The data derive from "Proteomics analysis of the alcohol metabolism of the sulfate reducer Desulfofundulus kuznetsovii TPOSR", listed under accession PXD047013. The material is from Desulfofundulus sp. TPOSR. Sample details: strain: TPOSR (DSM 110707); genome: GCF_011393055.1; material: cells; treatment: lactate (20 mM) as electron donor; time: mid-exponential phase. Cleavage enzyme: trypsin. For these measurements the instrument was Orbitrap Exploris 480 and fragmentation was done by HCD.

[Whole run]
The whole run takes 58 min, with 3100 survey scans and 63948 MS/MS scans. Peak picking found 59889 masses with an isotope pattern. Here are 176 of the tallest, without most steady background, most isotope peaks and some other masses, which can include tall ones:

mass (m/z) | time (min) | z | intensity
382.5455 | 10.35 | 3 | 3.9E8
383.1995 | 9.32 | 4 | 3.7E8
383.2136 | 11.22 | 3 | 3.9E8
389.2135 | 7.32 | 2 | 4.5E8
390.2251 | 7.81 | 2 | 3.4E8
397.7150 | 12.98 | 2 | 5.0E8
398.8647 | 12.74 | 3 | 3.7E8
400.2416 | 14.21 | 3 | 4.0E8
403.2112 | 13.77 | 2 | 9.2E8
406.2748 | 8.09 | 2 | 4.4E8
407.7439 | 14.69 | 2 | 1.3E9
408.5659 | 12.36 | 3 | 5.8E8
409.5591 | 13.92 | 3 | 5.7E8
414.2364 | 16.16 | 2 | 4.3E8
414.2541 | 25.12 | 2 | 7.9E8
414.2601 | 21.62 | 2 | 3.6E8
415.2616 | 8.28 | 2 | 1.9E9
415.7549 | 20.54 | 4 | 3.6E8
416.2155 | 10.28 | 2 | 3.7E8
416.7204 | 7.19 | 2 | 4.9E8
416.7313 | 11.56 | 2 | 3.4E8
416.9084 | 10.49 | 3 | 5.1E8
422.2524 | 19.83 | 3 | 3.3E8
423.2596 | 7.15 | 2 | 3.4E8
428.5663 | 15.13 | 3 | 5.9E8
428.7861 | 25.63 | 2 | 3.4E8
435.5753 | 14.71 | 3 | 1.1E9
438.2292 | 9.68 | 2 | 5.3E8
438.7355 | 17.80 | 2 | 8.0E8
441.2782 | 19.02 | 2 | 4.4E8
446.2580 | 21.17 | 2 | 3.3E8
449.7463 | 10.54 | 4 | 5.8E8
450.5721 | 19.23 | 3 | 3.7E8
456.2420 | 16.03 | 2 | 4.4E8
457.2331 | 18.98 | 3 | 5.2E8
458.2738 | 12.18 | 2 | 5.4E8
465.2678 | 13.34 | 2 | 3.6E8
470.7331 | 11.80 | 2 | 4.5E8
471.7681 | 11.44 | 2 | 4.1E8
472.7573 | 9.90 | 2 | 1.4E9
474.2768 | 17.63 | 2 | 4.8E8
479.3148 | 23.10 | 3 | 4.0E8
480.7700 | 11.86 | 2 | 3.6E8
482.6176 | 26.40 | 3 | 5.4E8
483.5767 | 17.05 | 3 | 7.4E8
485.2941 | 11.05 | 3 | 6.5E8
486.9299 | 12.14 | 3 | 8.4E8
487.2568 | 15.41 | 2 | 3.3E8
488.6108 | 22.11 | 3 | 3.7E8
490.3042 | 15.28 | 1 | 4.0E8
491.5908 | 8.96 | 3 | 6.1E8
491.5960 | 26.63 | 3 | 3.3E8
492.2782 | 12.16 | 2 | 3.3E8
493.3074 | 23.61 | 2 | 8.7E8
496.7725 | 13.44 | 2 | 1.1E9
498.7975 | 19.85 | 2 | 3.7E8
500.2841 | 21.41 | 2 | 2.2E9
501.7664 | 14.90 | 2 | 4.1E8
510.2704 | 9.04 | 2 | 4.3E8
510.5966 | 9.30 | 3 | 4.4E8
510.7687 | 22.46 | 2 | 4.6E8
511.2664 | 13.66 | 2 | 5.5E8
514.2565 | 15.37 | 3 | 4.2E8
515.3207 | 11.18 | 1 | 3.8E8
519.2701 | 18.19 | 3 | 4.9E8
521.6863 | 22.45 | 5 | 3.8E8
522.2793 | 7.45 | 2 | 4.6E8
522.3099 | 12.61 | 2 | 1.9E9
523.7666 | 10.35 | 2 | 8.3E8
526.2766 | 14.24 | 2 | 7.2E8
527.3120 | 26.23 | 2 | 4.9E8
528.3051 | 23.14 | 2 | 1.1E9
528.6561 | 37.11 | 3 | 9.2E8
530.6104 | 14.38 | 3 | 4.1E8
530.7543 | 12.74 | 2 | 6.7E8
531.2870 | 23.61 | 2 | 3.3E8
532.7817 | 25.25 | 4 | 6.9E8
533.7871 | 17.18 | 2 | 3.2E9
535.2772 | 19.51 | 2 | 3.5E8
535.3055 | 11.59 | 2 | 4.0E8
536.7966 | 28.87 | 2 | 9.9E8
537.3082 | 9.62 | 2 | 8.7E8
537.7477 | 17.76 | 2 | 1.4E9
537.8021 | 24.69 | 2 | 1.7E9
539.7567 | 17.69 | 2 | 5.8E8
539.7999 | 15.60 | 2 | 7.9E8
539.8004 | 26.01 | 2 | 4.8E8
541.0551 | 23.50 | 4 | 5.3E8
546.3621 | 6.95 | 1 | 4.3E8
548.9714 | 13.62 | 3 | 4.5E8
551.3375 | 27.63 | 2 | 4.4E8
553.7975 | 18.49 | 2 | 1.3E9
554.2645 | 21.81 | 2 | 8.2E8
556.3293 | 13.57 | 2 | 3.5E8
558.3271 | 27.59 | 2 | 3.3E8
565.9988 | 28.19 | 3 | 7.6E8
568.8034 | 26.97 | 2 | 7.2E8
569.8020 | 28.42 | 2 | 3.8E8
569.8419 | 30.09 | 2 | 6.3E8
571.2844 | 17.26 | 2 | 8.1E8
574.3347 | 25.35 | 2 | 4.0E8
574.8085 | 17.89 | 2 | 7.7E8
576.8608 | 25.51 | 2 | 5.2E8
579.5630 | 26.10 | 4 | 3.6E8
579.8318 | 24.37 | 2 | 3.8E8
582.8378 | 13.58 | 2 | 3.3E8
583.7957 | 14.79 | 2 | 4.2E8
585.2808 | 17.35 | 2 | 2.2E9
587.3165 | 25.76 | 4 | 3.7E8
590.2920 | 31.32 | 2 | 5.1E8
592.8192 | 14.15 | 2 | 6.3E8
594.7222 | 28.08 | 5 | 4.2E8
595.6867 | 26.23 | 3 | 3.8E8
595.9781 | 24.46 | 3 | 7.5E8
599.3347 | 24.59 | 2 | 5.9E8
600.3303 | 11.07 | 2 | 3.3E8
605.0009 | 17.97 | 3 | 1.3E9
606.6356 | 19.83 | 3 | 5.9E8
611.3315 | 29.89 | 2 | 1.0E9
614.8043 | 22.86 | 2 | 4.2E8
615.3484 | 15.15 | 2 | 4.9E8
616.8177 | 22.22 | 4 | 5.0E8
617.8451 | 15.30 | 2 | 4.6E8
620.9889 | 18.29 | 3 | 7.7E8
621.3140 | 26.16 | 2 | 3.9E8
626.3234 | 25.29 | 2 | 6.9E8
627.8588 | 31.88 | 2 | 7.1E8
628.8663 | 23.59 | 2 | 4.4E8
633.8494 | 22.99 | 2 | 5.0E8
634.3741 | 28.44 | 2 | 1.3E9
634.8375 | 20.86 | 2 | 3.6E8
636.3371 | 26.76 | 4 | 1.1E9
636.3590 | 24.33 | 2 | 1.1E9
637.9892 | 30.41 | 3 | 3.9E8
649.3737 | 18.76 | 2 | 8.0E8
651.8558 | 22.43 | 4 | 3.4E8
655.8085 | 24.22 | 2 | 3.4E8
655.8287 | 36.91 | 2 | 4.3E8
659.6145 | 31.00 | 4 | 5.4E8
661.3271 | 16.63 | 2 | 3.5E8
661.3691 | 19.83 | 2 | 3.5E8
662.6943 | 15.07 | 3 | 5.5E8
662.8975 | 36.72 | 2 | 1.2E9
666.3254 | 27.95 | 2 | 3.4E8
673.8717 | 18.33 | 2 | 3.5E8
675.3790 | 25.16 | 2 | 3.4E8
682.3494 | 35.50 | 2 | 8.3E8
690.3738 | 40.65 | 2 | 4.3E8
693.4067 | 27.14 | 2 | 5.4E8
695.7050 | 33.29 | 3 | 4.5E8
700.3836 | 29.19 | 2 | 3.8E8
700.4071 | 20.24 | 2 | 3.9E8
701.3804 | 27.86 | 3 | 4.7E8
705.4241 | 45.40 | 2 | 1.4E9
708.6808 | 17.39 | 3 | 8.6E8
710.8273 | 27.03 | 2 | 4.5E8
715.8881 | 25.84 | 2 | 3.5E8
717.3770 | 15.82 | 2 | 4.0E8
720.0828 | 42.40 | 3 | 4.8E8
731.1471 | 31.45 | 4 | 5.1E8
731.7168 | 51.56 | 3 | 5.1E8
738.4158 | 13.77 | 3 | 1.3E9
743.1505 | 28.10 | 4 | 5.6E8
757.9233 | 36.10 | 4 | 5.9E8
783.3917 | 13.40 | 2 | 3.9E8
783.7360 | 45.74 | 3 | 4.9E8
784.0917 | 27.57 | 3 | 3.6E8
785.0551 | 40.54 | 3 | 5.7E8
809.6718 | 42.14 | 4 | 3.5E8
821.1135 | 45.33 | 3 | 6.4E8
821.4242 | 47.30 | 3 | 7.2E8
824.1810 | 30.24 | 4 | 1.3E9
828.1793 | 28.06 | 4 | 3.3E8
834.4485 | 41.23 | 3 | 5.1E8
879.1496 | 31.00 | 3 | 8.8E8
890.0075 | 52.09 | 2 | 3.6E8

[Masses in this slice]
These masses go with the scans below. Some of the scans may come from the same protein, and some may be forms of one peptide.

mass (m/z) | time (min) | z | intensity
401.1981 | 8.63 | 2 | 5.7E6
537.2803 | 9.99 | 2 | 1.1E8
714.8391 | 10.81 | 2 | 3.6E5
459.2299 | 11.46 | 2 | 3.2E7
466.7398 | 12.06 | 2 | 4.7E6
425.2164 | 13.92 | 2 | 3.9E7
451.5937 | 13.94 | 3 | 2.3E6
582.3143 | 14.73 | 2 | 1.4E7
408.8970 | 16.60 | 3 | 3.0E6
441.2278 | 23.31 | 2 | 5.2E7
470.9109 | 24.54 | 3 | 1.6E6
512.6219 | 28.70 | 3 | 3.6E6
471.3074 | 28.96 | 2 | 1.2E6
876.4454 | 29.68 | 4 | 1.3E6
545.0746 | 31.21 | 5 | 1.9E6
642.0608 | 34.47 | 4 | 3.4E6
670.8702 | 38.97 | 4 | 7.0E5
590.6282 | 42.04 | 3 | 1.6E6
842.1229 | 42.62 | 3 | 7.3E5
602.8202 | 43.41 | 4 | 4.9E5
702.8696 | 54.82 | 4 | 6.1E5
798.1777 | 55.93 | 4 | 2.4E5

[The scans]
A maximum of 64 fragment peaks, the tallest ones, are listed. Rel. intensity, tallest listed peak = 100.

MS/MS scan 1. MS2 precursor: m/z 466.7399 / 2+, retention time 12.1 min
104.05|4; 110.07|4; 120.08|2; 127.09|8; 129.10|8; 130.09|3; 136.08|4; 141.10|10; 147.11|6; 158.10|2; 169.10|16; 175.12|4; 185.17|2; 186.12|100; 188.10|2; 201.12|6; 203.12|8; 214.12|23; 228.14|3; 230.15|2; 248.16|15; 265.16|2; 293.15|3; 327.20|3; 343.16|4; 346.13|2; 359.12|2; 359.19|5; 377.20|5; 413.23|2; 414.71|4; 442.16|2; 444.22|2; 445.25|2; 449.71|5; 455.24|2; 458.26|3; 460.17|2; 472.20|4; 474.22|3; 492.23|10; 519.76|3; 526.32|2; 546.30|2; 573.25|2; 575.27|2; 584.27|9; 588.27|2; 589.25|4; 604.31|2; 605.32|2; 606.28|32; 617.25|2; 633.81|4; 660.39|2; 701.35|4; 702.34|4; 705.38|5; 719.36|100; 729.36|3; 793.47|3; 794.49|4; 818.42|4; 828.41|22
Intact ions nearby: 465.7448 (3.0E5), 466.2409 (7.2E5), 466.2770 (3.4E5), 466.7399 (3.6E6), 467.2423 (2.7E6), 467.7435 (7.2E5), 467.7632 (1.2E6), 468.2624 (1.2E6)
Matched peaks:
- y_1 +K, 147.11
- y_2 +T, 248.16
- y_3 +E, 377.20
- y_4 +D, 492.23
- y_5 +N, 606.28
- y_6 +L, 719.36
- y_7 +V, 818.42
- b_2 +NV, 214.12
- b_3 +L, 327.20
- y_1-H2O, 129.10
- y_1-NH3, 130.09
- y_2-H2O, 230.15
- y_3-H2O, 359.19
- y_4-H2O, 474.22
- y_5-H2O, 588.27
- y_5-NH3, 589.25
- y_6-H2O, 701.35
- y_6-NH3, 702.34
- a_2, 186.12
- int(LN), 228.14
- int(LND), 343.16
- int(DET), 346.13
- int(NDE), 359.12
- int(LNDE), 472.20
What it could be:
1. NVLNDETK [firm, 99%]

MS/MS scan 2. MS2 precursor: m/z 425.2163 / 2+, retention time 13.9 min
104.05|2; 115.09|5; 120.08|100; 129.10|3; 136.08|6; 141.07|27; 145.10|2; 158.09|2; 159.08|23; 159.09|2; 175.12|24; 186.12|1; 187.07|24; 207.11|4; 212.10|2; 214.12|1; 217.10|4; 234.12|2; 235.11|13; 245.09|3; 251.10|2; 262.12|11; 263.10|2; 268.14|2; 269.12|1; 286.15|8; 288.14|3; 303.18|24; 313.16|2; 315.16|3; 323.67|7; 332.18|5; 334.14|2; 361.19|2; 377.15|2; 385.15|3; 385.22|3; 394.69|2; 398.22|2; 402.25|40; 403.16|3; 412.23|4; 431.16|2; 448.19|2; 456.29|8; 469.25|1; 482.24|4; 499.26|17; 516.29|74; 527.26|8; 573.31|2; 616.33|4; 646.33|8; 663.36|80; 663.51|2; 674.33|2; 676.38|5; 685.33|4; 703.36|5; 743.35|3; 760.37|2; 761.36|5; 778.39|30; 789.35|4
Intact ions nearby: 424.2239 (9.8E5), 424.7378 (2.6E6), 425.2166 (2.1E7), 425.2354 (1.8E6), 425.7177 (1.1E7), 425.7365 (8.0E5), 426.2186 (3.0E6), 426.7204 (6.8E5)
Matched peaks:
- y_1 +R, 175.12
- y_2 +Q, 303.18
- y_3 +V, 402.25
- y_4 +N, 516.29
- y_5 +F, 663.36
- y_5^2, 332.18
- y_6 +D, 778.39
- b_2 +AD, 187.07
- b_3 +F, 334.14
- b_4 +N, 448.19
- y_1-NH3, 158.09
- y_2-NH3, 286.15
- y_3-NH3, 385.22
- y_4-NH3, 499.26
- y_5-NH3, 646.33
- y_5-NH3^2, 323.67
- y_6-H2O, 760.37
- y_6-NH3, 761.36
- b_4-NH3, 431.16
- a_2, 159.08
- int(NV-CO), 186.12
- int(NV), 214.12
- int(FN-CO), 234.12
- int(DF-CO), 235.11
- int(FN), 262.12
- int(DF), 263.10
- int(FNV), 361.19
- int(DFN), 377.15
- imm. F, 120.08
What it could be:
1. ADFNVQR [firm, 99%]

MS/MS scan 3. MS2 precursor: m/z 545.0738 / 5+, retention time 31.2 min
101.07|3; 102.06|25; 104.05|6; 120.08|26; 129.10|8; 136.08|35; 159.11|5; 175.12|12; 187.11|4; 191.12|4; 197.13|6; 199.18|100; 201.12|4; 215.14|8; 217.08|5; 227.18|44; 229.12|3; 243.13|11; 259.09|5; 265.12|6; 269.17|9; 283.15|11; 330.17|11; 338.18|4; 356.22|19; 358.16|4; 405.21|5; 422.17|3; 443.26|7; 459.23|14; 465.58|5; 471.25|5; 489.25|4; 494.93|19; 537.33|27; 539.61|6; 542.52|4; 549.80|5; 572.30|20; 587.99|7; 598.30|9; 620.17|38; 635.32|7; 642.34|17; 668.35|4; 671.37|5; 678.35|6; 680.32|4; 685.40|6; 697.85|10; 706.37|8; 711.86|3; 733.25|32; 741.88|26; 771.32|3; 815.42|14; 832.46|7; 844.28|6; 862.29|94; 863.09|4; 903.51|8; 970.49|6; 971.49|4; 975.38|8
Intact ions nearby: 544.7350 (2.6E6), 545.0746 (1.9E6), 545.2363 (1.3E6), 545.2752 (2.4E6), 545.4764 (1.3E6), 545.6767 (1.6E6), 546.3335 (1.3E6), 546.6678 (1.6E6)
Matched peaks:
- y_1 +R, 175.12
- y_4 +PHK, 537.33
- y_4^2, 269.17
- y_9, 970.49
- y_10^2 +K, 549.80
- y_12^2 +GQ, 642.34
- y_13^2 +Q, 706.37
- y_13^3, 471.25
- y_14^2 +A, 741.88
- y_14^3, 494.93
- y_15^2 +F, 815.42
- y_16^3 +Y, 598.30
- b_2 +TD, 217.08
- b_3 +I, 330.17
- b_4 +L, 443.26
- b_5 +E, 572.30
- b_6 +V, 671.37
- y_7-NH3^2, 405.21
- y_13-NH3^2, 697.85
- int(ILE), 356.22
- int(EVE), 358.16
- imm. Q, 101.07
- imm. E, 102.06
- imm. M, 104.05
- imm. F, 120.08
- imm. Y, 136.08
What it could be:
1. TDILEVEEYFAQGQKGSSAMPHKR [firm, 99%]

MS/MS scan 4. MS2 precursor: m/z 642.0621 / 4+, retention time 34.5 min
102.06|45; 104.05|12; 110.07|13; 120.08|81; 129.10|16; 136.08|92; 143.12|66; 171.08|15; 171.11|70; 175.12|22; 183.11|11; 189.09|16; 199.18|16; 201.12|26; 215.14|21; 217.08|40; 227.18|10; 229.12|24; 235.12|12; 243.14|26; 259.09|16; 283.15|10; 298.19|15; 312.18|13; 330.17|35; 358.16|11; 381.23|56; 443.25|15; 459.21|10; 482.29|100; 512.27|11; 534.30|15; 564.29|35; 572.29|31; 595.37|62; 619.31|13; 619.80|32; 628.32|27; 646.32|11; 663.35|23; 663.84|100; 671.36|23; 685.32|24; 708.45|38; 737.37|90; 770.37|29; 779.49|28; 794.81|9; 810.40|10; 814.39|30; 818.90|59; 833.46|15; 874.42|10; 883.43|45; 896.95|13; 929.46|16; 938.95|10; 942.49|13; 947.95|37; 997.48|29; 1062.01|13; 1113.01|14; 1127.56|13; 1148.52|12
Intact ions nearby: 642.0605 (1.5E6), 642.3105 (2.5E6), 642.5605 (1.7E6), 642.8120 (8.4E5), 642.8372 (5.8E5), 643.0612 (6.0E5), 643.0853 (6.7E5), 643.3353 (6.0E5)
Relative to scan 3, this peptide measures about 156.11 Da lighter. Shared peaks include scan 3's b_2, b_3, b_4, b_5 and b_6. Shifted by that mass, divided by the ion's charge: that scan's y_9 to 814.39 (y_8 here), y_12^2 to 564.29 (y_11^2 here), y_13^2 to 628.32 (y_12^2 here), y_14^2 to 663.84 (y_13^2 here), y_15^2 to 737.37 (y_14^2 here).
Matched peaks:
- y_3 +PHK, 381.23
- y_4 +M, 512.27
- y_8, 814.39
- y_9 +K, 942.49
- y_11 +GQ, 1127.56
- y_11^2, 564.29
- y_12^2 +Q, 628.32
- y_13^2 +A, 663.84
- y_14^2 +F, 737.37
- y_15^2 +Y, 818.90
- y_16^2 +E, 883.43
- y_17^2 +E, 947.95
- y_18^2 +V, 997.48
- y_19^2 +E, 1062.01
- b_2 +TD, 217.08
- b_3 +I, 330.17
- b_4 +L, 443.25
- b_5 +E, 572.29
- b_6 +V, 671.36
- b_8 +EE, 929.46
- y_1-H2O, 129.10
- y_12-H2O^2, 619.31
- y_12-NH3^2, 619.80
- y_16-H2O^2, 874.42
- y_17-H2O^2, 938.95
- a_2, 189.09
- int(IL-CO), 199.18
- int(DI-CO), 201.12
- int(LE-CO), 215.14
- int(IL), 227.18
- int(DI), 229.12
- int(PH), 235.12
- int(LE), 243.14
- int(EE), 259.09
- int(EVE), 358.16
- imm. E, 102.06
- imm. M, 104.05
- imm. H, 110.07
- imm. F, 120.08
- imm. Y, 136.08
What it could be:
1. TDILEVEEYFAQGQKGSSAMPHK [good, 90%]

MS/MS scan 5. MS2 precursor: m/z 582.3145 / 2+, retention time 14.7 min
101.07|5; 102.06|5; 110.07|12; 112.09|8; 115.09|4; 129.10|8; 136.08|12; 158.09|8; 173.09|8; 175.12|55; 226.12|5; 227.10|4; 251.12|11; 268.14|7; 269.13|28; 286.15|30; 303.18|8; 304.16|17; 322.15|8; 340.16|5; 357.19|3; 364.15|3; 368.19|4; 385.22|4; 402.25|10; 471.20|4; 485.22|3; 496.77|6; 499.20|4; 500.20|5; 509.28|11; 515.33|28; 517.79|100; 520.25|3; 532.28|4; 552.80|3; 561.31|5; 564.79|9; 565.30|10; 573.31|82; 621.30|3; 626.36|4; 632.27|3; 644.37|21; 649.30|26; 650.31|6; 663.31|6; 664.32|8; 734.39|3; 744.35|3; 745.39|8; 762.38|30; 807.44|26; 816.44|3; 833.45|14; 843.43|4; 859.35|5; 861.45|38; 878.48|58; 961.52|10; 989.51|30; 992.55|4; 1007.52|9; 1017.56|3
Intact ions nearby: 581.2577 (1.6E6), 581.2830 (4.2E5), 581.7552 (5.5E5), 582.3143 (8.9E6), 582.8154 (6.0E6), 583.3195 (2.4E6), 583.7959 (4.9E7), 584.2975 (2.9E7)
Matched peaks:
- y_1 +R, 175.12
- y_2 +Q, 303.18
- y_3 +V, 402.25
- y_4 +L, 515.33
- y_5 +E, 644.37
- y_6 +Y, 807.44
- y_7 +A, 878.48
- y_8^2 +R, 517.79
- b_2 +ER, 286.15
- b_3 +A, 357.19
- b_4 +Y, 520.25
- b_5 +E, 649.30
- b_6 +L, 762.38
- b_7 +V, 861.45
- b_8 +Q, 989.51
- y_1-NH3, 158.09
- y_3-NH3, 385.22
- y_5-H2O, 626.36
- y_8-NH3, 1017.56
- y_8-NH3^2, 509.28
- b_2-H2O, 268.14
- b_2-NH3, 269.13
- b_3-NH3, 340.16
- b_5-NH3, 632.27
- b_7-H2O, 843.43
- a_1, 102.06
- a_5, 621.30
- a_6, 734.39
- a_7, 833.45
- a_8, 961.52
- precursor-H2O^2, 573.31
- int(AYE), 364.15
- imm. Q, 101.07
- imm. R-NH3, 112.09
- imm. Y, 136.08
What it could be:
1. ERAYELVQR [firm, 99%]

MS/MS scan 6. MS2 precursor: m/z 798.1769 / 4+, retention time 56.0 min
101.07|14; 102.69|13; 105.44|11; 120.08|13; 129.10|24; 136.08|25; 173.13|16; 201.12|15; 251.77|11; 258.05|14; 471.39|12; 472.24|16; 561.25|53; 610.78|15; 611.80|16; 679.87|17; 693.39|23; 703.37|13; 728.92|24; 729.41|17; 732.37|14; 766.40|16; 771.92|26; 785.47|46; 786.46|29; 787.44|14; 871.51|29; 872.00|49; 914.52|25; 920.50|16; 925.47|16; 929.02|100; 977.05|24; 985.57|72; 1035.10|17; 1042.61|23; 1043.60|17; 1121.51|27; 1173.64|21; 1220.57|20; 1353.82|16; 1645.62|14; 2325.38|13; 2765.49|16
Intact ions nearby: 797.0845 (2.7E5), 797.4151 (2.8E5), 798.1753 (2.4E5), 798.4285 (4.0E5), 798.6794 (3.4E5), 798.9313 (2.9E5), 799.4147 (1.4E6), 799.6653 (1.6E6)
Matched peaks:
- y_7, 785.47
- y_8 +E, 914.52
- y_9 +K, 1042.61
- y_10 +M, 1173.64
- y_12^2 +VL, 693.39
- y_13^2 +A, 728.92
- y_16^2 +TAL, 871.51
- y_17^2 +D, 929.02
- y_18^2 +L, 985.57
- y_19^2 +V, 1035.10
- b_4, 561.25
- b_10, 1121.51
- b_11 +V, 1220.57
- b_11^2, 610.78
- y_17-NH3^2, 920.50
- y_18-NH3^2, 977.05
- imm. Q, 101.07
- imm. Y, 136.08
What it could be:
1. YIHM[Oxidation]GLTSSDVLDTALAVLMKEAGQQILR [good, 90%]

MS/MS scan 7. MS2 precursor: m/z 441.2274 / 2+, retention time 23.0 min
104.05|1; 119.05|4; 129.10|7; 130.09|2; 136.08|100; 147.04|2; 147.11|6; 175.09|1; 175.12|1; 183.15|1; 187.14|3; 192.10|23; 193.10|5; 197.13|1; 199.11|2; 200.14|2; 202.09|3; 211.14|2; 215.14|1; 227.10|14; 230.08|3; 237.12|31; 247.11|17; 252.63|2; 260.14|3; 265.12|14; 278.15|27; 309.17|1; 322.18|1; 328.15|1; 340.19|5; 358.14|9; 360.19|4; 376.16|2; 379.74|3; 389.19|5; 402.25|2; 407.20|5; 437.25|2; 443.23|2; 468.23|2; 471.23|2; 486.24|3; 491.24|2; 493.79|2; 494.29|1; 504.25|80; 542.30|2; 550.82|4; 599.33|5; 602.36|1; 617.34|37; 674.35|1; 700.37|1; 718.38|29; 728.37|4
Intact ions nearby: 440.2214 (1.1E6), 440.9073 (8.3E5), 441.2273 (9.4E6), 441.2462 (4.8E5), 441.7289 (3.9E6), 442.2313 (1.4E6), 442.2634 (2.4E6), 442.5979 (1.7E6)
Matched peaks:
- y_1 +K, 147.11
- y_2 +M, 278.15
- y_3 +E, 407.20
- y_4 +P, 504.25
- y_4^2, 252.63
- y_5 +L, 617.34
- y_5^2, 309.17
- y_6 +T, 718.38
- b_2 +YT, 265.12
- y_1-H2O, 129.10
- y_1-NH3, 130.09
- y_2-H2O, 260.14
- y_3-H2O, 389.19
- y_4-H2O, 486.24
- y_5-H2O, 599.33
- y_6-H2O, 700.37
- b_2-H2O, 247.11
- b_3-H2O, 360.19
- a_2, 237.12
- int(LP-CO), 183.15
- int(TL-CO), 187.14
- int(TL-H2O), 197.13
- int(PE-CO), 199.11
- int(LP), 211.14
- int(TL), 215.14
- int(PE), 227.10
- int(LPE-H2O), 322.18
- int(LPE), 340.19
- int(PEM), 358.14
- int(LPEM), 471.23
- imm. M, 104.05
- imm. Y, 136.08
What it could be:
1. YTLPEMK [firm, 99%]

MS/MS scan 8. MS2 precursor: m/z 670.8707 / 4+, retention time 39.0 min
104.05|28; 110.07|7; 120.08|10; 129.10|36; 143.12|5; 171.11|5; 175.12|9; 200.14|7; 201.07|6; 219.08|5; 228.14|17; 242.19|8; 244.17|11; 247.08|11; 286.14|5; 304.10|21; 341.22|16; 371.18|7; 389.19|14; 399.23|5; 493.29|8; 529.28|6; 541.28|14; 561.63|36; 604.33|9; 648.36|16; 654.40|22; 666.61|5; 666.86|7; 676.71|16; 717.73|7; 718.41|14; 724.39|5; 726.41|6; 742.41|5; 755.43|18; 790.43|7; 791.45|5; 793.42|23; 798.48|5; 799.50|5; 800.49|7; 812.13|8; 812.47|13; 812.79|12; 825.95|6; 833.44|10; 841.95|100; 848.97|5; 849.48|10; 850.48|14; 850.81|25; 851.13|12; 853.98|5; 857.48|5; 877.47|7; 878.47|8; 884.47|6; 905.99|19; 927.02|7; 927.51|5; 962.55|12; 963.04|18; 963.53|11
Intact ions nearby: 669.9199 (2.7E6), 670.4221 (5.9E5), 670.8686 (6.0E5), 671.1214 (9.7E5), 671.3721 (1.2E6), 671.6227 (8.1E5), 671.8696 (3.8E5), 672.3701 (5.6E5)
Matched peaks:
- y_1 +R, 175.12
- y_14^2, 793.42
- y_14^3, 529.28
- y_15^2 +P, 841.95
- y_15^3, 561.63
- y_16^2 +K, 905.99
- y_16^3, 604.33
- y_17^2 +L, 962.55
- y_19^3 +NI, 717.73
- y_20^3 +L, 755.43
- y_22^3 +GI, 812.13
- y_23^3 +D, 850.48
- b_2 +MD, 247.08
- b_3 +G, 304.10
- y_15-NH3^2, 833.44
- a_2, 219.08
- precursor-NH3^4, 666.61
- int(GI-CO), 143.12
- int(GI), 171.11
- int(LN-CO), 200.14
- int(LN), 228.14
- int(LK), 242.19
- int(DGI), 286.14
- int(ILN), 341.22
- int(DGIL), 399.23
- imm. M, 104.05
- imm. H, 110.07
- imm. F, 120.08
- precursor-NH3^4 13C, 666.86
- y_22^3 13C, 812.47
- y_17^2 13C, 963.04
What it could be:
1. MDGILNILKPPGMTSHDVVAFIRR [good, 90%]

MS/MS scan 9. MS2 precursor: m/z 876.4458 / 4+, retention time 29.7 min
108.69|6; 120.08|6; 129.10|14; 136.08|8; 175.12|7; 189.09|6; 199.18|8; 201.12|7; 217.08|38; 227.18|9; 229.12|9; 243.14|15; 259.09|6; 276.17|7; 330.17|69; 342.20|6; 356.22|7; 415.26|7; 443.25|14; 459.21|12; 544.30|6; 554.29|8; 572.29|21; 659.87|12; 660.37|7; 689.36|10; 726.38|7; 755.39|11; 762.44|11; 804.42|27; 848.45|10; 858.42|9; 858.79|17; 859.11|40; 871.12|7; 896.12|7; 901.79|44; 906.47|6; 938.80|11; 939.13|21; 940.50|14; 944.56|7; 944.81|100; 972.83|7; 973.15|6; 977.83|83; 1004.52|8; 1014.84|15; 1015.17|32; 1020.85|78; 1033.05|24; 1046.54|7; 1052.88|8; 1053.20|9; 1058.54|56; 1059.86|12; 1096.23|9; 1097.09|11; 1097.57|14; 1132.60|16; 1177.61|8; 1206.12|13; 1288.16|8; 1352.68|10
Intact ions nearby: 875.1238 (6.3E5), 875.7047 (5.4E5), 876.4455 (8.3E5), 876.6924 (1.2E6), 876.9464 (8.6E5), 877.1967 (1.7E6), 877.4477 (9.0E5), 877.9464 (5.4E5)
Compared with scan 3, this peptide measures about 781.42 Da heavier. Recurring here: scan 3's b_2, b_3, b_4, b_5 and y_1. Shifted by that mass, divided by the ion's charge: scan 3's y_4^2 to 659.87 (y_11^2 here), y_10^2 to 940.50 (y_17^2 here), y_12^2 to 1033.05 (y_19^2 here), y_13^2 to 1097.09 (y_20^2 here), y_14^2 to 1132.60 (y_21^2 here).
Matched peaks:
- y_1 +R, 175.12
- y_11^2, 659.87
- y_14^2 +SAM, 804.42
- y_17^2 +KGS, 940.50
- y_18^2 +Q, 1004.52
- y_19^2 +G, 1033.05
- y_20^2 +Q, 1097.09
- y_21^2 +A, 1132.60
- y_21^3, 755.39
- y_22^2 +F, 1206.12
- y_23^3 +Y, 858.79
- y_25^3 +EE, 944.81
- y_26^3 +V, 977.83
- y_27^3 +E, 1020.85
- y_28^3 +L, 1058.54
- y_29^3 +I, 1096.23
- b_2 +TD, 217.08
- b_3 +I, 330.17
- b_4 +L, 443.25
- b_5 +E, 572.29
- b_24^3, 901.79
- y_4-NH3, 459.21
- b_5-H2O, 554.29
- a_2, 189.09
- a_4, 415.26
- a_5, 544.30
- int(IL-CO), 199.18
- int(DI-CO), 201.12
- int(IL), 227.18
- int(DI), 229.12
- int(LE), 243.14
- int(EE), 259.09
- int(DIL), 342.20
- int(ILE), 356.22
- imm. F, 120.08
- imm. Y, 136.08
- y_23^3 13C, 859.11
What it could be:
1. TDILEVEEYFAQGQKGSSAMPHKRNPITAER [firm, 99%]

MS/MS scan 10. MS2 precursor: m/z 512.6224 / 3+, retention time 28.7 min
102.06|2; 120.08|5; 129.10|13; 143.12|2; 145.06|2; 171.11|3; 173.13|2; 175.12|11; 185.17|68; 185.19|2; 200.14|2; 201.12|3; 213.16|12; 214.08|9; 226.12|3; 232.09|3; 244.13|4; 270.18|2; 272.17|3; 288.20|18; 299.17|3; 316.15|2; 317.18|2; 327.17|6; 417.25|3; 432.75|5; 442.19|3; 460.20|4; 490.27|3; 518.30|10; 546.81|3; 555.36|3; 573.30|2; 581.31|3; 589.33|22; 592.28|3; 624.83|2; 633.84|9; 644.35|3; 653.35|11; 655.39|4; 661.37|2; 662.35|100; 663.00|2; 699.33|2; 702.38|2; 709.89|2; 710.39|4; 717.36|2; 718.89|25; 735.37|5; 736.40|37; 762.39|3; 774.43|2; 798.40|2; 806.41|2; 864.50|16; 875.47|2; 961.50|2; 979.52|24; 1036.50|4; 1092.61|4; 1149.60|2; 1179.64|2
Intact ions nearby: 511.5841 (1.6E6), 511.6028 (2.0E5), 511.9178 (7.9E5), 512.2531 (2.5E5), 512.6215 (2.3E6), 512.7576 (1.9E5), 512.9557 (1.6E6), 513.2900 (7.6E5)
Matched peaks:
- y_1 +R, 175.12
- y_2 +I, 288.20
- y_3 +E, 417.25
- y_4 +T, 518.30
- y_5 +A, 589.33
- y_6 +F, 736.40
- y_7 +K, 864.50
- y_7^2, 432.75
- y_8 +D, 979.52
- y_8^2, 490.27
- y_9 +L, 1092.61
- y_9^2, 546.81
- y_10 +S, 1179.64
- y_11^2 +S, 633.84
- y_12^2 +G, 662.35
- y_13^2 +I, 718.89
- b_2 +VI, 213.16
- b_3 +G, 270.18
- b_12^2, 624.83
- y_10-H2O^2, 581.31
- y_12-H2O^2, 653.35
- y_13-H2O^2, 709.89
- a_2, 185.17
- int(IG-CO), 143.12
- int(GS), 145.06
- int(IG), 171.11
- int(SL-CO), 173.13
- int(SL), 201.12
- int(GSS-H2O), 214.08
- int(GSS), 232.09
- int(DK), 244.13
- int(SLD), 316.15
- imm. E, 102.06
- imm. F, 120.08
What it could be:
1. VIGSSLDKFATEIR [firm, 99%]

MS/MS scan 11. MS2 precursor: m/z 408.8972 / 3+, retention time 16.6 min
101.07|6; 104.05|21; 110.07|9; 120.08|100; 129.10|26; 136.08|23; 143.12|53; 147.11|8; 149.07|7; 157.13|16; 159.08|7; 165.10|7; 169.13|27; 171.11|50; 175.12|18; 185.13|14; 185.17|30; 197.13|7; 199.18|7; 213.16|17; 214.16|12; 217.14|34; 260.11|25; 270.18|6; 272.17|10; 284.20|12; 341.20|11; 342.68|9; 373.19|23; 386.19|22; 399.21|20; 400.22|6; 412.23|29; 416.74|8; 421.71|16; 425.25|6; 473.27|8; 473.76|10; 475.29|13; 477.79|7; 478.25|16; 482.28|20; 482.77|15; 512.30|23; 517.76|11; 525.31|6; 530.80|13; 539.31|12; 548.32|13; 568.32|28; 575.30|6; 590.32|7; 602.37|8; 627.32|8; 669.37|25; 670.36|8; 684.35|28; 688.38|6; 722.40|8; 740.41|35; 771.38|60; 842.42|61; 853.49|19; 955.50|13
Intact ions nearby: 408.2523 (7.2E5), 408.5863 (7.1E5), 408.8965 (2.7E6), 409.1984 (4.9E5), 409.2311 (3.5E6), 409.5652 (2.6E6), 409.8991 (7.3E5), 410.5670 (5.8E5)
Matched peaks:
- y_1 +R, 175.12
- y_3 +SH, 399.21
- y_4 +L, 512.30
- y_5 +D, 627.32
- y_6 +G, 684.35
- y_6^2, 342.68
- y_7 +S, 771.38
- y_7^2, 386.19
- y_8 +A, 842.42
- y_8^2, 421.71
- y_9 +L, 955.50
- y_9^2, 478.25
- b_2 +VA, 171.11
- b_3 +V, 270.18
- a_2, 143.12
- imm. H, 110.07
What it could be:
1. VAVLASGDLSHR [firm, 99%]

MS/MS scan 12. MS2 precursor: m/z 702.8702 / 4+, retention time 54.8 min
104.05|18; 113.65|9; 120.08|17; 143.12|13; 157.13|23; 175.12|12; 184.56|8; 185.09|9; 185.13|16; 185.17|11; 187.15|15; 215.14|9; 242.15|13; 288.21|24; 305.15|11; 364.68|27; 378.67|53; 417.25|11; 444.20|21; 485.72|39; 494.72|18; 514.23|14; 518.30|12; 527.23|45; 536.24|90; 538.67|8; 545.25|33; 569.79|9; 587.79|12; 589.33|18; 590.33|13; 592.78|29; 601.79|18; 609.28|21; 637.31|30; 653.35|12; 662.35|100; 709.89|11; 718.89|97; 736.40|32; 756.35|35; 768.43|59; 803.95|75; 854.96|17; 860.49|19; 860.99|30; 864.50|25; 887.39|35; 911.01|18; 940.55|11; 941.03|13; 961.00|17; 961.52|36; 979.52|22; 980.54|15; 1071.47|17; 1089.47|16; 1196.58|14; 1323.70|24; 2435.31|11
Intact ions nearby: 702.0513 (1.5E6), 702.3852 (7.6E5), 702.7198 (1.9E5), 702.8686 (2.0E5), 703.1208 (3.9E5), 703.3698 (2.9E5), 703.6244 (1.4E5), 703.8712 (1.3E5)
Matched peaks: none
What it could be: no peptide assigned

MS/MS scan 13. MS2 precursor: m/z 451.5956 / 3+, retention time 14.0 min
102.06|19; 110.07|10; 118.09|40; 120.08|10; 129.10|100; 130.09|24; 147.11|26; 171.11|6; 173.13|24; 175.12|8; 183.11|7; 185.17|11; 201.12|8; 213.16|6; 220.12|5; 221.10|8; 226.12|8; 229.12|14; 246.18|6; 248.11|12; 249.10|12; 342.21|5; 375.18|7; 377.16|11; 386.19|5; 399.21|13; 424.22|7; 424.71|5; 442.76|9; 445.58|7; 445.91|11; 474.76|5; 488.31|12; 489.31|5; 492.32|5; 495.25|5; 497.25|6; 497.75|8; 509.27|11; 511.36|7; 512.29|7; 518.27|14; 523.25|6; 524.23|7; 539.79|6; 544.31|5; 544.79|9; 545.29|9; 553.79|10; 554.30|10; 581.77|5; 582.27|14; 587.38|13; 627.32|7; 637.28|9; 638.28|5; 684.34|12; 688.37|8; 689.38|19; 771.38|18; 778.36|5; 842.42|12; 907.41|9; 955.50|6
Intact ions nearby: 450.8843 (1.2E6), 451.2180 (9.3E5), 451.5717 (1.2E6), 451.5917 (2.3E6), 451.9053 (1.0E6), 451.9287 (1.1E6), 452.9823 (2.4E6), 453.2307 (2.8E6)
Compared with scan 11, this peptide measures about 128.10 Da heavier. Recurring here: that scan's y_3, y_4, y_5, y_6, y_7, y_7^2, y_8 and y_9.
Matched peaks:
- y_1 +R, 175.12
- y_3 +SH, 399.21
- y_4 +L, 512.29
- y_5 +D, 627.32
- y_6 +G, 684.34
- y_7 +S, 771.38
- y_7^2, 386.19
- y_8 +A, 842.42
- y_9 +L, 955.50
- b_5, 511.36
- y_11-H2O^2, 554.30
- precursor-NH3^3, 445.91
- imm. H, 110.07
What it could be:
1. KVAVLASGDLSHR [firm, 99%]

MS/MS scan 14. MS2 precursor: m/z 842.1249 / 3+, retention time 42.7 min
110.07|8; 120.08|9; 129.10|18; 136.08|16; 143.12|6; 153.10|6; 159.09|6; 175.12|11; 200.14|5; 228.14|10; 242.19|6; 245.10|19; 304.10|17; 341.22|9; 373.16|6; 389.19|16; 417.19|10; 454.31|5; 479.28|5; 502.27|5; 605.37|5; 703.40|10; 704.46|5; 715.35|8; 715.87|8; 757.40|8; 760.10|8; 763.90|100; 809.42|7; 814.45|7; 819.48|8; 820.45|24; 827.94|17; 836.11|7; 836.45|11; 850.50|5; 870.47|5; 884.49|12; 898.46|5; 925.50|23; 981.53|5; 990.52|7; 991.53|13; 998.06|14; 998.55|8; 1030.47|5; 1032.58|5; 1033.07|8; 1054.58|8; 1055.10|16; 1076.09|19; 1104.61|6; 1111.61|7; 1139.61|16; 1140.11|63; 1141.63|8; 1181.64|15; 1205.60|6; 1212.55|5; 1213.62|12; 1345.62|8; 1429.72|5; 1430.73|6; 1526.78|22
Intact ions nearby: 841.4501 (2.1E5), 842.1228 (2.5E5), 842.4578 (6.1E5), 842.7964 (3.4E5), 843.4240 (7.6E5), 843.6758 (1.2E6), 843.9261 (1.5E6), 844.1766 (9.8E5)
Against scan 8, the neutral mass is about 156.10 Da lighter. The peaks in common include scan 8's b_3 and y_1. Moved by the same mass, divided by the ion's charge: scan 8's y_15^2 to 763.90 (y_14^2 here), y_16^2 to 827.94 (y_15^2 here), y_17^2 to 884.49 (y_16^2 here), y_22^3 to 760.10 (y_21^3 here).
Matched peaks:
- y_1 +R, 175.12
- y_5, 605.37
- y_6 +V, 704.46
- y_7 +D, 819.48
- y_13, 1429.72
- y_14 +P, 1526.78
- y_14^2, 763.90
- y_15^2 +K, 827.94
- y_16^2 +L, 884.49
- y_18^2 +NI, 998.06
- y_19^2 +L, 1054.58
- y_21^3 +GI, 760.10
- b_3 +MDG, 304.10
- b_4 +I, 417.19
- b_7 +LNI, 757.40
- b_8 +L, 870.47
- b_9-NH3, 981.53
- a_4, 389.19
- precursor-H2O^3, 836.11
- precursor-NH3^3, 836.45
- int(ILN), 341.22
- int(ILNI), 454.31
- imm. H, 110.07
- imm. F, 120.08
- y_13 13C, 1430.73
What it could be:
1. MDGILNILKPPGMTSHDVVAFIR [firm, 99%]

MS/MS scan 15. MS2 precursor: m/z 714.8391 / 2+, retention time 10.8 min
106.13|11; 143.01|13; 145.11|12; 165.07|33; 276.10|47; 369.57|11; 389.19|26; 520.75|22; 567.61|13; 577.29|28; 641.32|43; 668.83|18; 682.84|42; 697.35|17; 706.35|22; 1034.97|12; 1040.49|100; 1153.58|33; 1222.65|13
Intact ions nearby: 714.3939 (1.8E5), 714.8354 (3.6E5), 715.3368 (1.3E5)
Matched peaks: none
What it could be: not identified

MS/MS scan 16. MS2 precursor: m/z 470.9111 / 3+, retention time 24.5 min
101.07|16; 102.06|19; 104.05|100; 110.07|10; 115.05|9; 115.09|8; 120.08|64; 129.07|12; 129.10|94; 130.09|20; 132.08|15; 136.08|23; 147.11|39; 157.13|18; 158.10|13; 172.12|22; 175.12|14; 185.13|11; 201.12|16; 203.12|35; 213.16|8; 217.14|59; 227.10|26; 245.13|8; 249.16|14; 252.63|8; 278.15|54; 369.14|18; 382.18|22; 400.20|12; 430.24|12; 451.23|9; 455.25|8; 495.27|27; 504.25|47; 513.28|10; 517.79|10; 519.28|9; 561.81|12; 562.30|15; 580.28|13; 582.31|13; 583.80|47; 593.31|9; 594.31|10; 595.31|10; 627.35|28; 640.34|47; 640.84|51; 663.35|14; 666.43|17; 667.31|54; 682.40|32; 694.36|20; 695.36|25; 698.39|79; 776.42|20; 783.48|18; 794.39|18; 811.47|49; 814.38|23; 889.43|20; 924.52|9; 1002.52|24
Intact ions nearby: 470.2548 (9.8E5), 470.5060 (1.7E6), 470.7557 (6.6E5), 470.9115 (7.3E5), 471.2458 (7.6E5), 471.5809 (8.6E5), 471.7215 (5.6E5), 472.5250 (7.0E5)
Relative to scan 7, the neutral mass is about 529.27 Da heavier. The peaks in common include scan 7's y_1, y_2, y_4 and y_4^2. Shifted by that mass: scan 7's b_2 to 794.39 (b_6 here).
Matched peaks:
- y_1 +K, 147.11
- y_2 +M, 278.15
- y_4 +PE, 504.25
- y_4^2, 252.63
- y_8^2, 519.28
- y_9^2 +E, 583.80
- y_10^2 +I, 640.34
- b_2 +MI, 245.13
- b_6, 794.39
- y_1-H2O, 129.10
- y_1-NH3, 130.09
- a_2, 217.14
- int(IERY), 562.30
- imm. E, 102.06
- imm. M, 104.05
- imm. Y, 136.08
- y_10^2 13C, 640.84
What it could be:
1. MIERYTLPEMK [firm, 99%]

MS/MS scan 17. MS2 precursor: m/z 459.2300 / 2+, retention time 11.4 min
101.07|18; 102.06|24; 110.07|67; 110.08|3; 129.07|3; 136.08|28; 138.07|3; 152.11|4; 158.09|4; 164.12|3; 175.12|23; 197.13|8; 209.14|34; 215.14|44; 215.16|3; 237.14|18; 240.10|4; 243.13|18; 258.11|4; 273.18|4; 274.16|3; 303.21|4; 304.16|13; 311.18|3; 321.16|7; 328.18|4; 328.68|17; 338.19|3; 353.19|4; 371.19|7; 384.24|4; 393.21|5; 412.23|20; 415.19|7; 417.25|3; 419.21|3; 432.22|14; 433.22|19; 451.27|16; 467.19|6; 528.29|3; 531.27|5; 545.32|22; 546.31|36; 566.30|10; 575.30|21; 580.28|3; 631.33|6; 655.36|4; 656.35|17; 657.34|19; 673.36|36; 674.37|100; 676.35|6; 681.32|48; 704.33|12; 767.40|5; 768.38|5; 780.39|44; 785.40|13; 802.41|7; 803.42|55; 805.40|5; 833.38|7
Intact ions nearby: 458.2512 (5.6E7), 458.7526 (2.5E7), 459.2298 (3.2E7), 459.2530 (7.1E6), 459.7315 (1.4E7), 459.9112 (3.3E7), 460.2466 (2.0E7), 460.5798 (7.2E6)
Matched peaks:
- y_1 +R, 175.12
- y_2 +Y, 338.19
- y_3 +I, 451.27
- y_4 +D, 566.30
- y_5 +D, 681.32
- y_6 +V, 780.39
- b_2 +HV, 237.14
- b_4 +DD, 467.19
- b_5 +I, 580.28
- y_1-NH3, 158.09
- y_2-NH3, 321.16
- a_2, 209.14
- imm. H, 110.07
- imm. Y, 136.08
What it could be:
1. HVDDIYR [firm, 99%]

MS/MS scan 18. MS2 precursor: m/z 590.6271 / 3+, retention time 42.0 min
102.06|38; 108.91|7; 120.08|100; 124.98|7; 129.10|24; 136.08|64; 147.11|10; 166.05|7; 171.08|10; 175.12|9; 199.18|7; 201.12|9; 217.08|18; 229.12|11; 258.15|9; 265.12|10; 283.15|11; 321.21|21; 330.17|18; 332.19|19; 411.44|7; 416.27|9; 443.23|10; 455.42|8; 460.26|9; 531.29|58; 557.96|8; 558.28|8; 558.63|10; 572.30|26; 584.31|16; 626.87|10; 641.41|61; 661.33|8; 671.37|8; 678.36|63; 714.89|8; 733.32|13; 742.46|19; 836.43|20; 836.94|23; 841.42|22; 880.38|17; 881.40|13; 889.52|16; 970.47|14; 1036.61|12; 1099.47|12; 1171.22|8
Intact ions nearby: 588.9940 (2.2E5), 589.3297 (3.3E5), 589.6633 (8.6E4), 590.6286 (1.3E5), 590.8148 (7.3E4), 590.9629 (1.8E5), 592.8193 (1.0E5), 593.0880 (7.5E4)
Against scan 4, this peptide measures about 795.36 Da lighter. The peaks in common include scan 4's b_2, b_3, b_5 and b_6.
Matched peaks:
- y_1 +K, 147.11
- y_3 +GQ, 332.19
- y_4 +Q, 460.26
- y_5 +A, 531.29
- y_6 +F, 678.36
- y_7 +Y, 841.42
- y_8 +E, 970.47
- b_2 +TD, 217.08
- b_3 +I, 330.17
- b_5 +LE, 572.30
- b_6 +V, 671.37
- y_1-H2O, 129.10
- y_2-NH3, 258.15
- y_6-NH3, 661.33
- int(DI-CO), 201.12
- int(DI), 229.12
- imm. E, 102.06
- imm. F, 120.08
- imm. Y, 136.08
What it could be:
1. TDILEVEEYFAQGQK [firm, 99%]

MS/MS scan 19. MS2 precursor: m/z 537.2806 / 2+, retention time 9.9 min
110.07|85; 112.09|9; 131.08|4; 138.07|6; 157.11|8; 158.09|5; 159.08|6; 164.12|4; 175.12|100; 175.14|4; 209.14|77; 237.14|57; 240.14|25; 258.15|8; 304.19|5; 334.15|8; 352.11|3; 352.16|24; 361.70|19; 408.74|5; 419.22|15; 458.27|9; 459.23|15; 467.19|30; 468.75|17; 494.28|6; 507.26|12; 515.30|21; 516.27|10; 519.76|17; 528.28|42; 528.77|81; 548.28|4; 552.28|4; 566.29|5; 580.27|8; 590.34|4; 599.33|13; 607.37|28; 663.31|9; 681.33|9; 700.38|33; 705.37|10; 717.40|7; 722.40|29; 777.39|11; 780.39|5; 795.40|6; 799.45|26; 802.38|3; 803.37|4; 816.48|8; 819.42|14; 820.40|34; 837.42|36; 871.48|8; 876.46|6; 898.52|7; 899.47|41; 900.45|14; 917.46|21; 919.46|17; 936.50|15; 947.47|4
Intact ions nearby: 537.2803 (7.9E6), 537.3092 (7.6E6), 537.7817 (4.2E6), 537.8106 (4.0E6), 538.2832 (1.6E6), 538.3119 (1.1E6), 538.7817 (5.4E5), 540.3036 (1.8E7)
Against scan 17, this peptide measures about 156.10 Da heavier. The peaks in common include that scan's b_2, b_4, b_5 and y_1. Moved by the same mass: that scan's y_2 to 494.28 (y_3 here), y_3 to 607.37 (y_4 here), y_4 to 722.40 (y_5 here), y_5 to 837.42 (y_6 here), y_6 to 936.50 (y_7 here).
Matched peaks:
- y_1 +R, 175.12
- y_3 +YR, 494.28
- y_4 +I, 607.37
- y_5 +D, 722.40
- y_5^2, 361.70
- y_6 +D, 837.42
- y_6^2, 419.22
- y_7 +V, 936.50
- y_7^2, 468.75
- b_2 +HV, 237.14
- b_3 +D, 352.16
- b_4 +D, 467.19
- b_5 +I, 580.27
- y_1-H2O, 157.11
- y_1-NH3, 158.09
- y_4-NH3, 590.34
- y_5-NH3, 705.37
- y_6-H2O, 819.42
- y_6-NH3, 820.40
- y_7-NH3, 919.46
- b_3-H2O, 334.15
- a_2, 209.14
- a_5, 552.28
- precursor-H2O^2, 528.28
- precursor-NH3^2, 528.77
- int(DIYR), 548.28
- imm. H, 110.07
- imm. R-NH3, 112.09
What it could be:
1. HVDDIYRR [firm, 99%]

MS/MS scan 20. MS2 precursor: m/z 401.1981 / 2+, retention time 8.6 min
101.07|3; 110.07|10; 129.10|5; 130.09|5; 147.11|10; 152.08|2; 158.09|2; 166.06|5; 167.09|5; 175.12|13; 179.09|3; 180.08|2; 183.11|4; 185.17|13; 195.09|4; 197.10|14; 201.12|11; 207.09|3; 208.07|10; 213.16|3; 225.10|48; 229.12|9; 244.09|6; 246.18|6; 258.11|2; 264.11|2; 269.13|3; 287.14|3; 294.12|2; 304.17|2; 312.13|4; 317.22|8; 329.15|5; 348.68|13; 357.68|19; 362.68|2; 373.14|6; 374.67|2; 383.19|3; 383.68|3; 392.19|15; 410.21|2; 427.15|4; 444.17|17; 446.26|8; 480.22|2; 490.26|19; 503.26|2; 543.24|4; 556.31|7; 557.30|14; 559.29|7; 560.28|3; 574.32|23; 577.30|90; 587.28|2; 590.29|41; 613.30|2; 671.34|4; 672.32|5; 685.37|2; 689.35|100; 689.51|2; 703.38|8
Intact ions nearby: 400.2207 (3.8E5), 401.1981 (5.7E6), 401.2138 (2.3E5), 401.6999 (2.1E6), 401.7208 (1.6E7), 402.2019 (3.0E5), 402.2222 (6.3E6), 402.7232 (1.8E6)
Matched peaks:
- y_1 +R, 175.12
- y_2 +E, 304.17
- y_4 +SV, 490.26
- y_5 +S, 577.30
- y_6^2 +H, 357.68
- b_2 +SH, 225.10
- b_3 +S, 312.13
- y_1-NH3, 158.09
- y_2-NH3, 287.14
- y_5-H2O, 559.29
- y_6-H2O^2, 348.68
- b_2-H2O, 207.09
- b_3-H2O, 294.12
- b_5-H2O, 480.22
- a_2, 197.10
- precursor-H2O^2, 392.19
- int(VE-CO), 201.12
- int(VE), 229.12
- imm. H, 110.07
What it could be:
1. SHSSVER [firm, 98%]

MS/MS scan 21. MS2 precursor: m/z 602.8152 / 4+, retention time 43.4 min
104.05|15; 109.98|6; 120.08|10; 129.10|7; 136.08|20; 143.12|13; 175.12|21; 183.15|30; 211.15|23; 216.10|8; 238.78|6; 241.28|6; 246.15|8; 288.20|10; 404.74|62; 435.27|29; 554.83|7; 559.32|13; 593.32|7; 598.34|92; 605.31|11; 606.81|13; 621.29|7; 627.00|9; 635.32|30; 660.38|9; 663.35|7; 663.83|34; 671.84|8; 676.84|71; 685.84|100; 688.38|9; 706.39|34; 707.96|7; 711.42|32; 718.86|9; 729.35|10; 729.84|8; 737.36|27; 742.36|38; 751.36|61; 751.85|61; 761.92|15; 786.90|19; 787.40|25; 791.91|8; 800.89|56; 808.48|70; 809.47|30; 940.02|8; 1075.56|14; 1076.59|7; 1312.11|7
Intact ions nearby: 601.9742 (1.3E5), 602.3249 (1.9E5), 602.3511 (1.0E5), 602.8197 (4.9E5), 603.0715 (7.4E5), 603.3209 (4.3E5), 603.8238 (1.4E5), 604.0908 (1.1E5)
Matched peaks:
- y_1 +R, 175.12
- y_2 +L, 288.20
- y_3 +F, 435.27
- y_4 +Y, 598.34
- y_5 +L, 711.42
- y_6 +P, 808.48
- y_6^2, 404.74
- b_5, 605.31
- b_10^2, 606.81
- b_11^2 +G, 635.32
- b_12^2 +T, 685.84
- b_13^2 +M, 751.36
- b_14^2 +V, 800.89
- b_12-H2O^2, 676.84
- b_13-H2O^2, 742.36
- int(PL-CO), 183.15
- int(PL), 211.15
- imm. M, 104.05
- imm. F, 120.08
- imm. Y, 136.08
What it could be:
1. RYGLDLELDHGTMVPLYFLR [good, 90%]

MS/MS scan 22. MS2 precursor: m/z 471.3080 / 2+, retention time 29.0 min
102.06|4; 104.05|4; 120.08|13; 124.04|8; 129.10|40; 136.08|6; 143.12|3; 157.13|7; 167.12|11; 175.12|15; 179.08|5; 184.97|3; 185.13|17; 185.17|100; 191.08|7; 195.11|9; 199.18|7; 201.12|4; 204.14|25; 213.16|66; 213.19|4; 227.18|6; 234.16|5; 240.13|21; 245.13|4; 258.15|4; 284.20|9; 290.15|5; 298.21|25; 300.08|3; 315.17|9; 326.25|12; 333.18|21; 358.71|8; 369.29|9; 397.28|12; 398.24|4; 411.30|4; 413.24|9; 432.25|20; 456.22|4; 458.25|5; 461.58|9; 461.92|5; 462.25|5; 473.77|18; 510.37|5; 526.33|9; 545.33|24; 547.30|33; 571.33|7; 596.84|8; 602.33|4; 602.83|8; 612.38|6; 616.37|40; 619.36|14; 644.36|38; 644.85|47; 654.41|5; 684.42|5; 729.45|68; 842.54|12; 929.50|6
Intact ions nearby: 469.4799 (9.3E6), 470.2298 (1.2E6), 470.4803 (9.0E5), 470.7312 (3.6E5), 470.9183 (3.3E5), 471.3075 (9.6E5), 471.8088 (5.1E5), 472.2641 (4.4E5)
Matched peaks:
- y_2 +KG, 204.14
- y_3 +E, 333.18
- y_4 +V, 432.25
- y_5 +L, 545.33
- y_6 +A, 616.37
- y_7 +L, 729.45
- y_8 +L, 842.54
- b_2 +VL, 213.16
- b_3 +L, 326.25
- b_4 +A, 397.28
- b_5 +L, 510.37
- y_3-H2O, 315.17
- a_2, 185.17
- a_4, 369.29
- int(LL-CO), 199.18
- int(LL), 227.18
- int(EK-H2O), 240.13
- int(EK), 258.15
- int(ALV), 284.20
- int(LLA), 298.21
- int(LLAL), 411.30
- int(ALVE), 413.24
- imm. E, 102.06
What it could be:
1. VLLALVEKG [firm, 99%]

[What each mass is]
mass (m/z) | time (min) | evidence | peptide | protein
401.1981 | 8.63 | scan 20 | SHSSVER | Adenylosuccinate lyase (A0A1M6IVM6)
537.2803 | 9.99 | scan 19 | HVDDIYRR | a variant or close relative of Adenylosuccinate lyase (A0A1M6IVM6)
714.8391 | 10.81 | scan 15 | not assigned | -
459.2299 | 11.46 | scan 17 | HVDDIYR | a variant or close relative of Adenylosuccinate lyase (A0A1M6IVM6)
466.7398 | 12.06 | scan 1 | NVLNDETK | cmr4
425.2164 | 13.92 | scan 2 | ADFNVQR | Adenylosuccinate lyase (A0A1M6IVM6)
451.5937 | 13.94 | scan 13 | KVAVLASGDLSHR | Uncharacterized protein, PH0010 family/AmmeMemoRadiSam system protein A/AmmeMemoRadiSam system protein B (A0A1M6GT29)
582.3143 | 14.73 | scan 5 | ERAYELVQR | Adenylosuccinate lyase (A0A1M6IVM6)
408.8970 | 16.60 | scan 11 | VAVLASGDLSHR | Uncharacterized protein, PH0010 family/AmmeMemoRadiSam system protein A/AmmeMemoRadiSam system protein B (A0A1M6GT29)
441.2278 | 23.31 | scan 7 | YTLPEMK | Adenylosuccinate lyase (A0A1M6IVM6)
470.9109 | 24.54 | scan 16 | MIERYTLPEMK | Adenylosuccinate lyase (A0A1M6IVM6)
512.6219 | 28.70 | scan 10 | VIGSSLDKFATEIR | Adenylosuccinate lyase (A0A1M6IVM6)
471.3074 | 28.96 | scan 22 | VLLALVEKG | Adenylosuccinate lyase (A0A1M6IVM6)
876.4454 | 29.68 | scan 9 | TDILEVEEYFAQGQKGSSAMPHKRNPITAER | Adenylosuccinate lyase (A0A1M6IVM6)
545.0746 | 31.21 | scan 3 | TDILEVEEYFAQGQKGSSAMPHKR | Adenylosuccinate lyase (A0A1M6IVM6)
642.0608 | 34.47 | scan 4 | TDILEVEEYFAQGQKGSSAMPHK | Adenylosuccinate lyase (A0A1M6IVM6)
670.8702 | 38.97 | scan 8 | MDGILNILKPPGMTSHDVVAFIRR | truB
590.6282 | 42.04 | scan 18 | TDILEVEEYFAQGQK | Adenylosuccinate lyase (A0A1M6IVM6)
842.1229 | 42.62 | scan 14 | MDGILNILKPPGMTSHDVVAFIR | truB
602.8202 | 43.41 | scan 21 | RYGLDLELDHGTMVPLYFLR | Uncharacterized protein, PH0010 family/AmmeMemoRadiSam system protein A/AmmeMemoRadiSam system protein B (A0A1M6GT29)
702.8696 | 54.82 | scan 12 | not assigned | -
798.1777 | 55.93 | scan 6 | YIHM[Oxidation]GLTSSDVLDTALAVLMKEAGQQILR | Adenylosuccinate lyase (A0A1M6IVM6)

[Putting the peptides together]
- Scans 2, 3, 4, 5, 6, 7, 9, 10, 16, 17, 18, 19, 20 and 22: 14 peptides of Adenylosuccinate lyase (SAMN02745219_02436, A0A1M6IVM6, Desulfofundulus thermosubterraneus) or of its close relatives.
- Scans 8 and 14: 2 peptides of tRNA pseudouridine synthase B (truB, A0A1M6B502, Desulfofundulus thermosubterraneus). These scans cover residues 1-24 of its 307 residues.
- Scans 11, 13 and 21: 3 peptides of Uncharacterized protein, PH0010 family/AmmeMemoRadiSam system protein A/AmmeMemoRadiSam system protein B (SAMN02745219_01822, A0A1M6GT29, Desulfofundulus thermosubterraneus). These scans cover residues 118-137 and 175-187 of its 467 residues.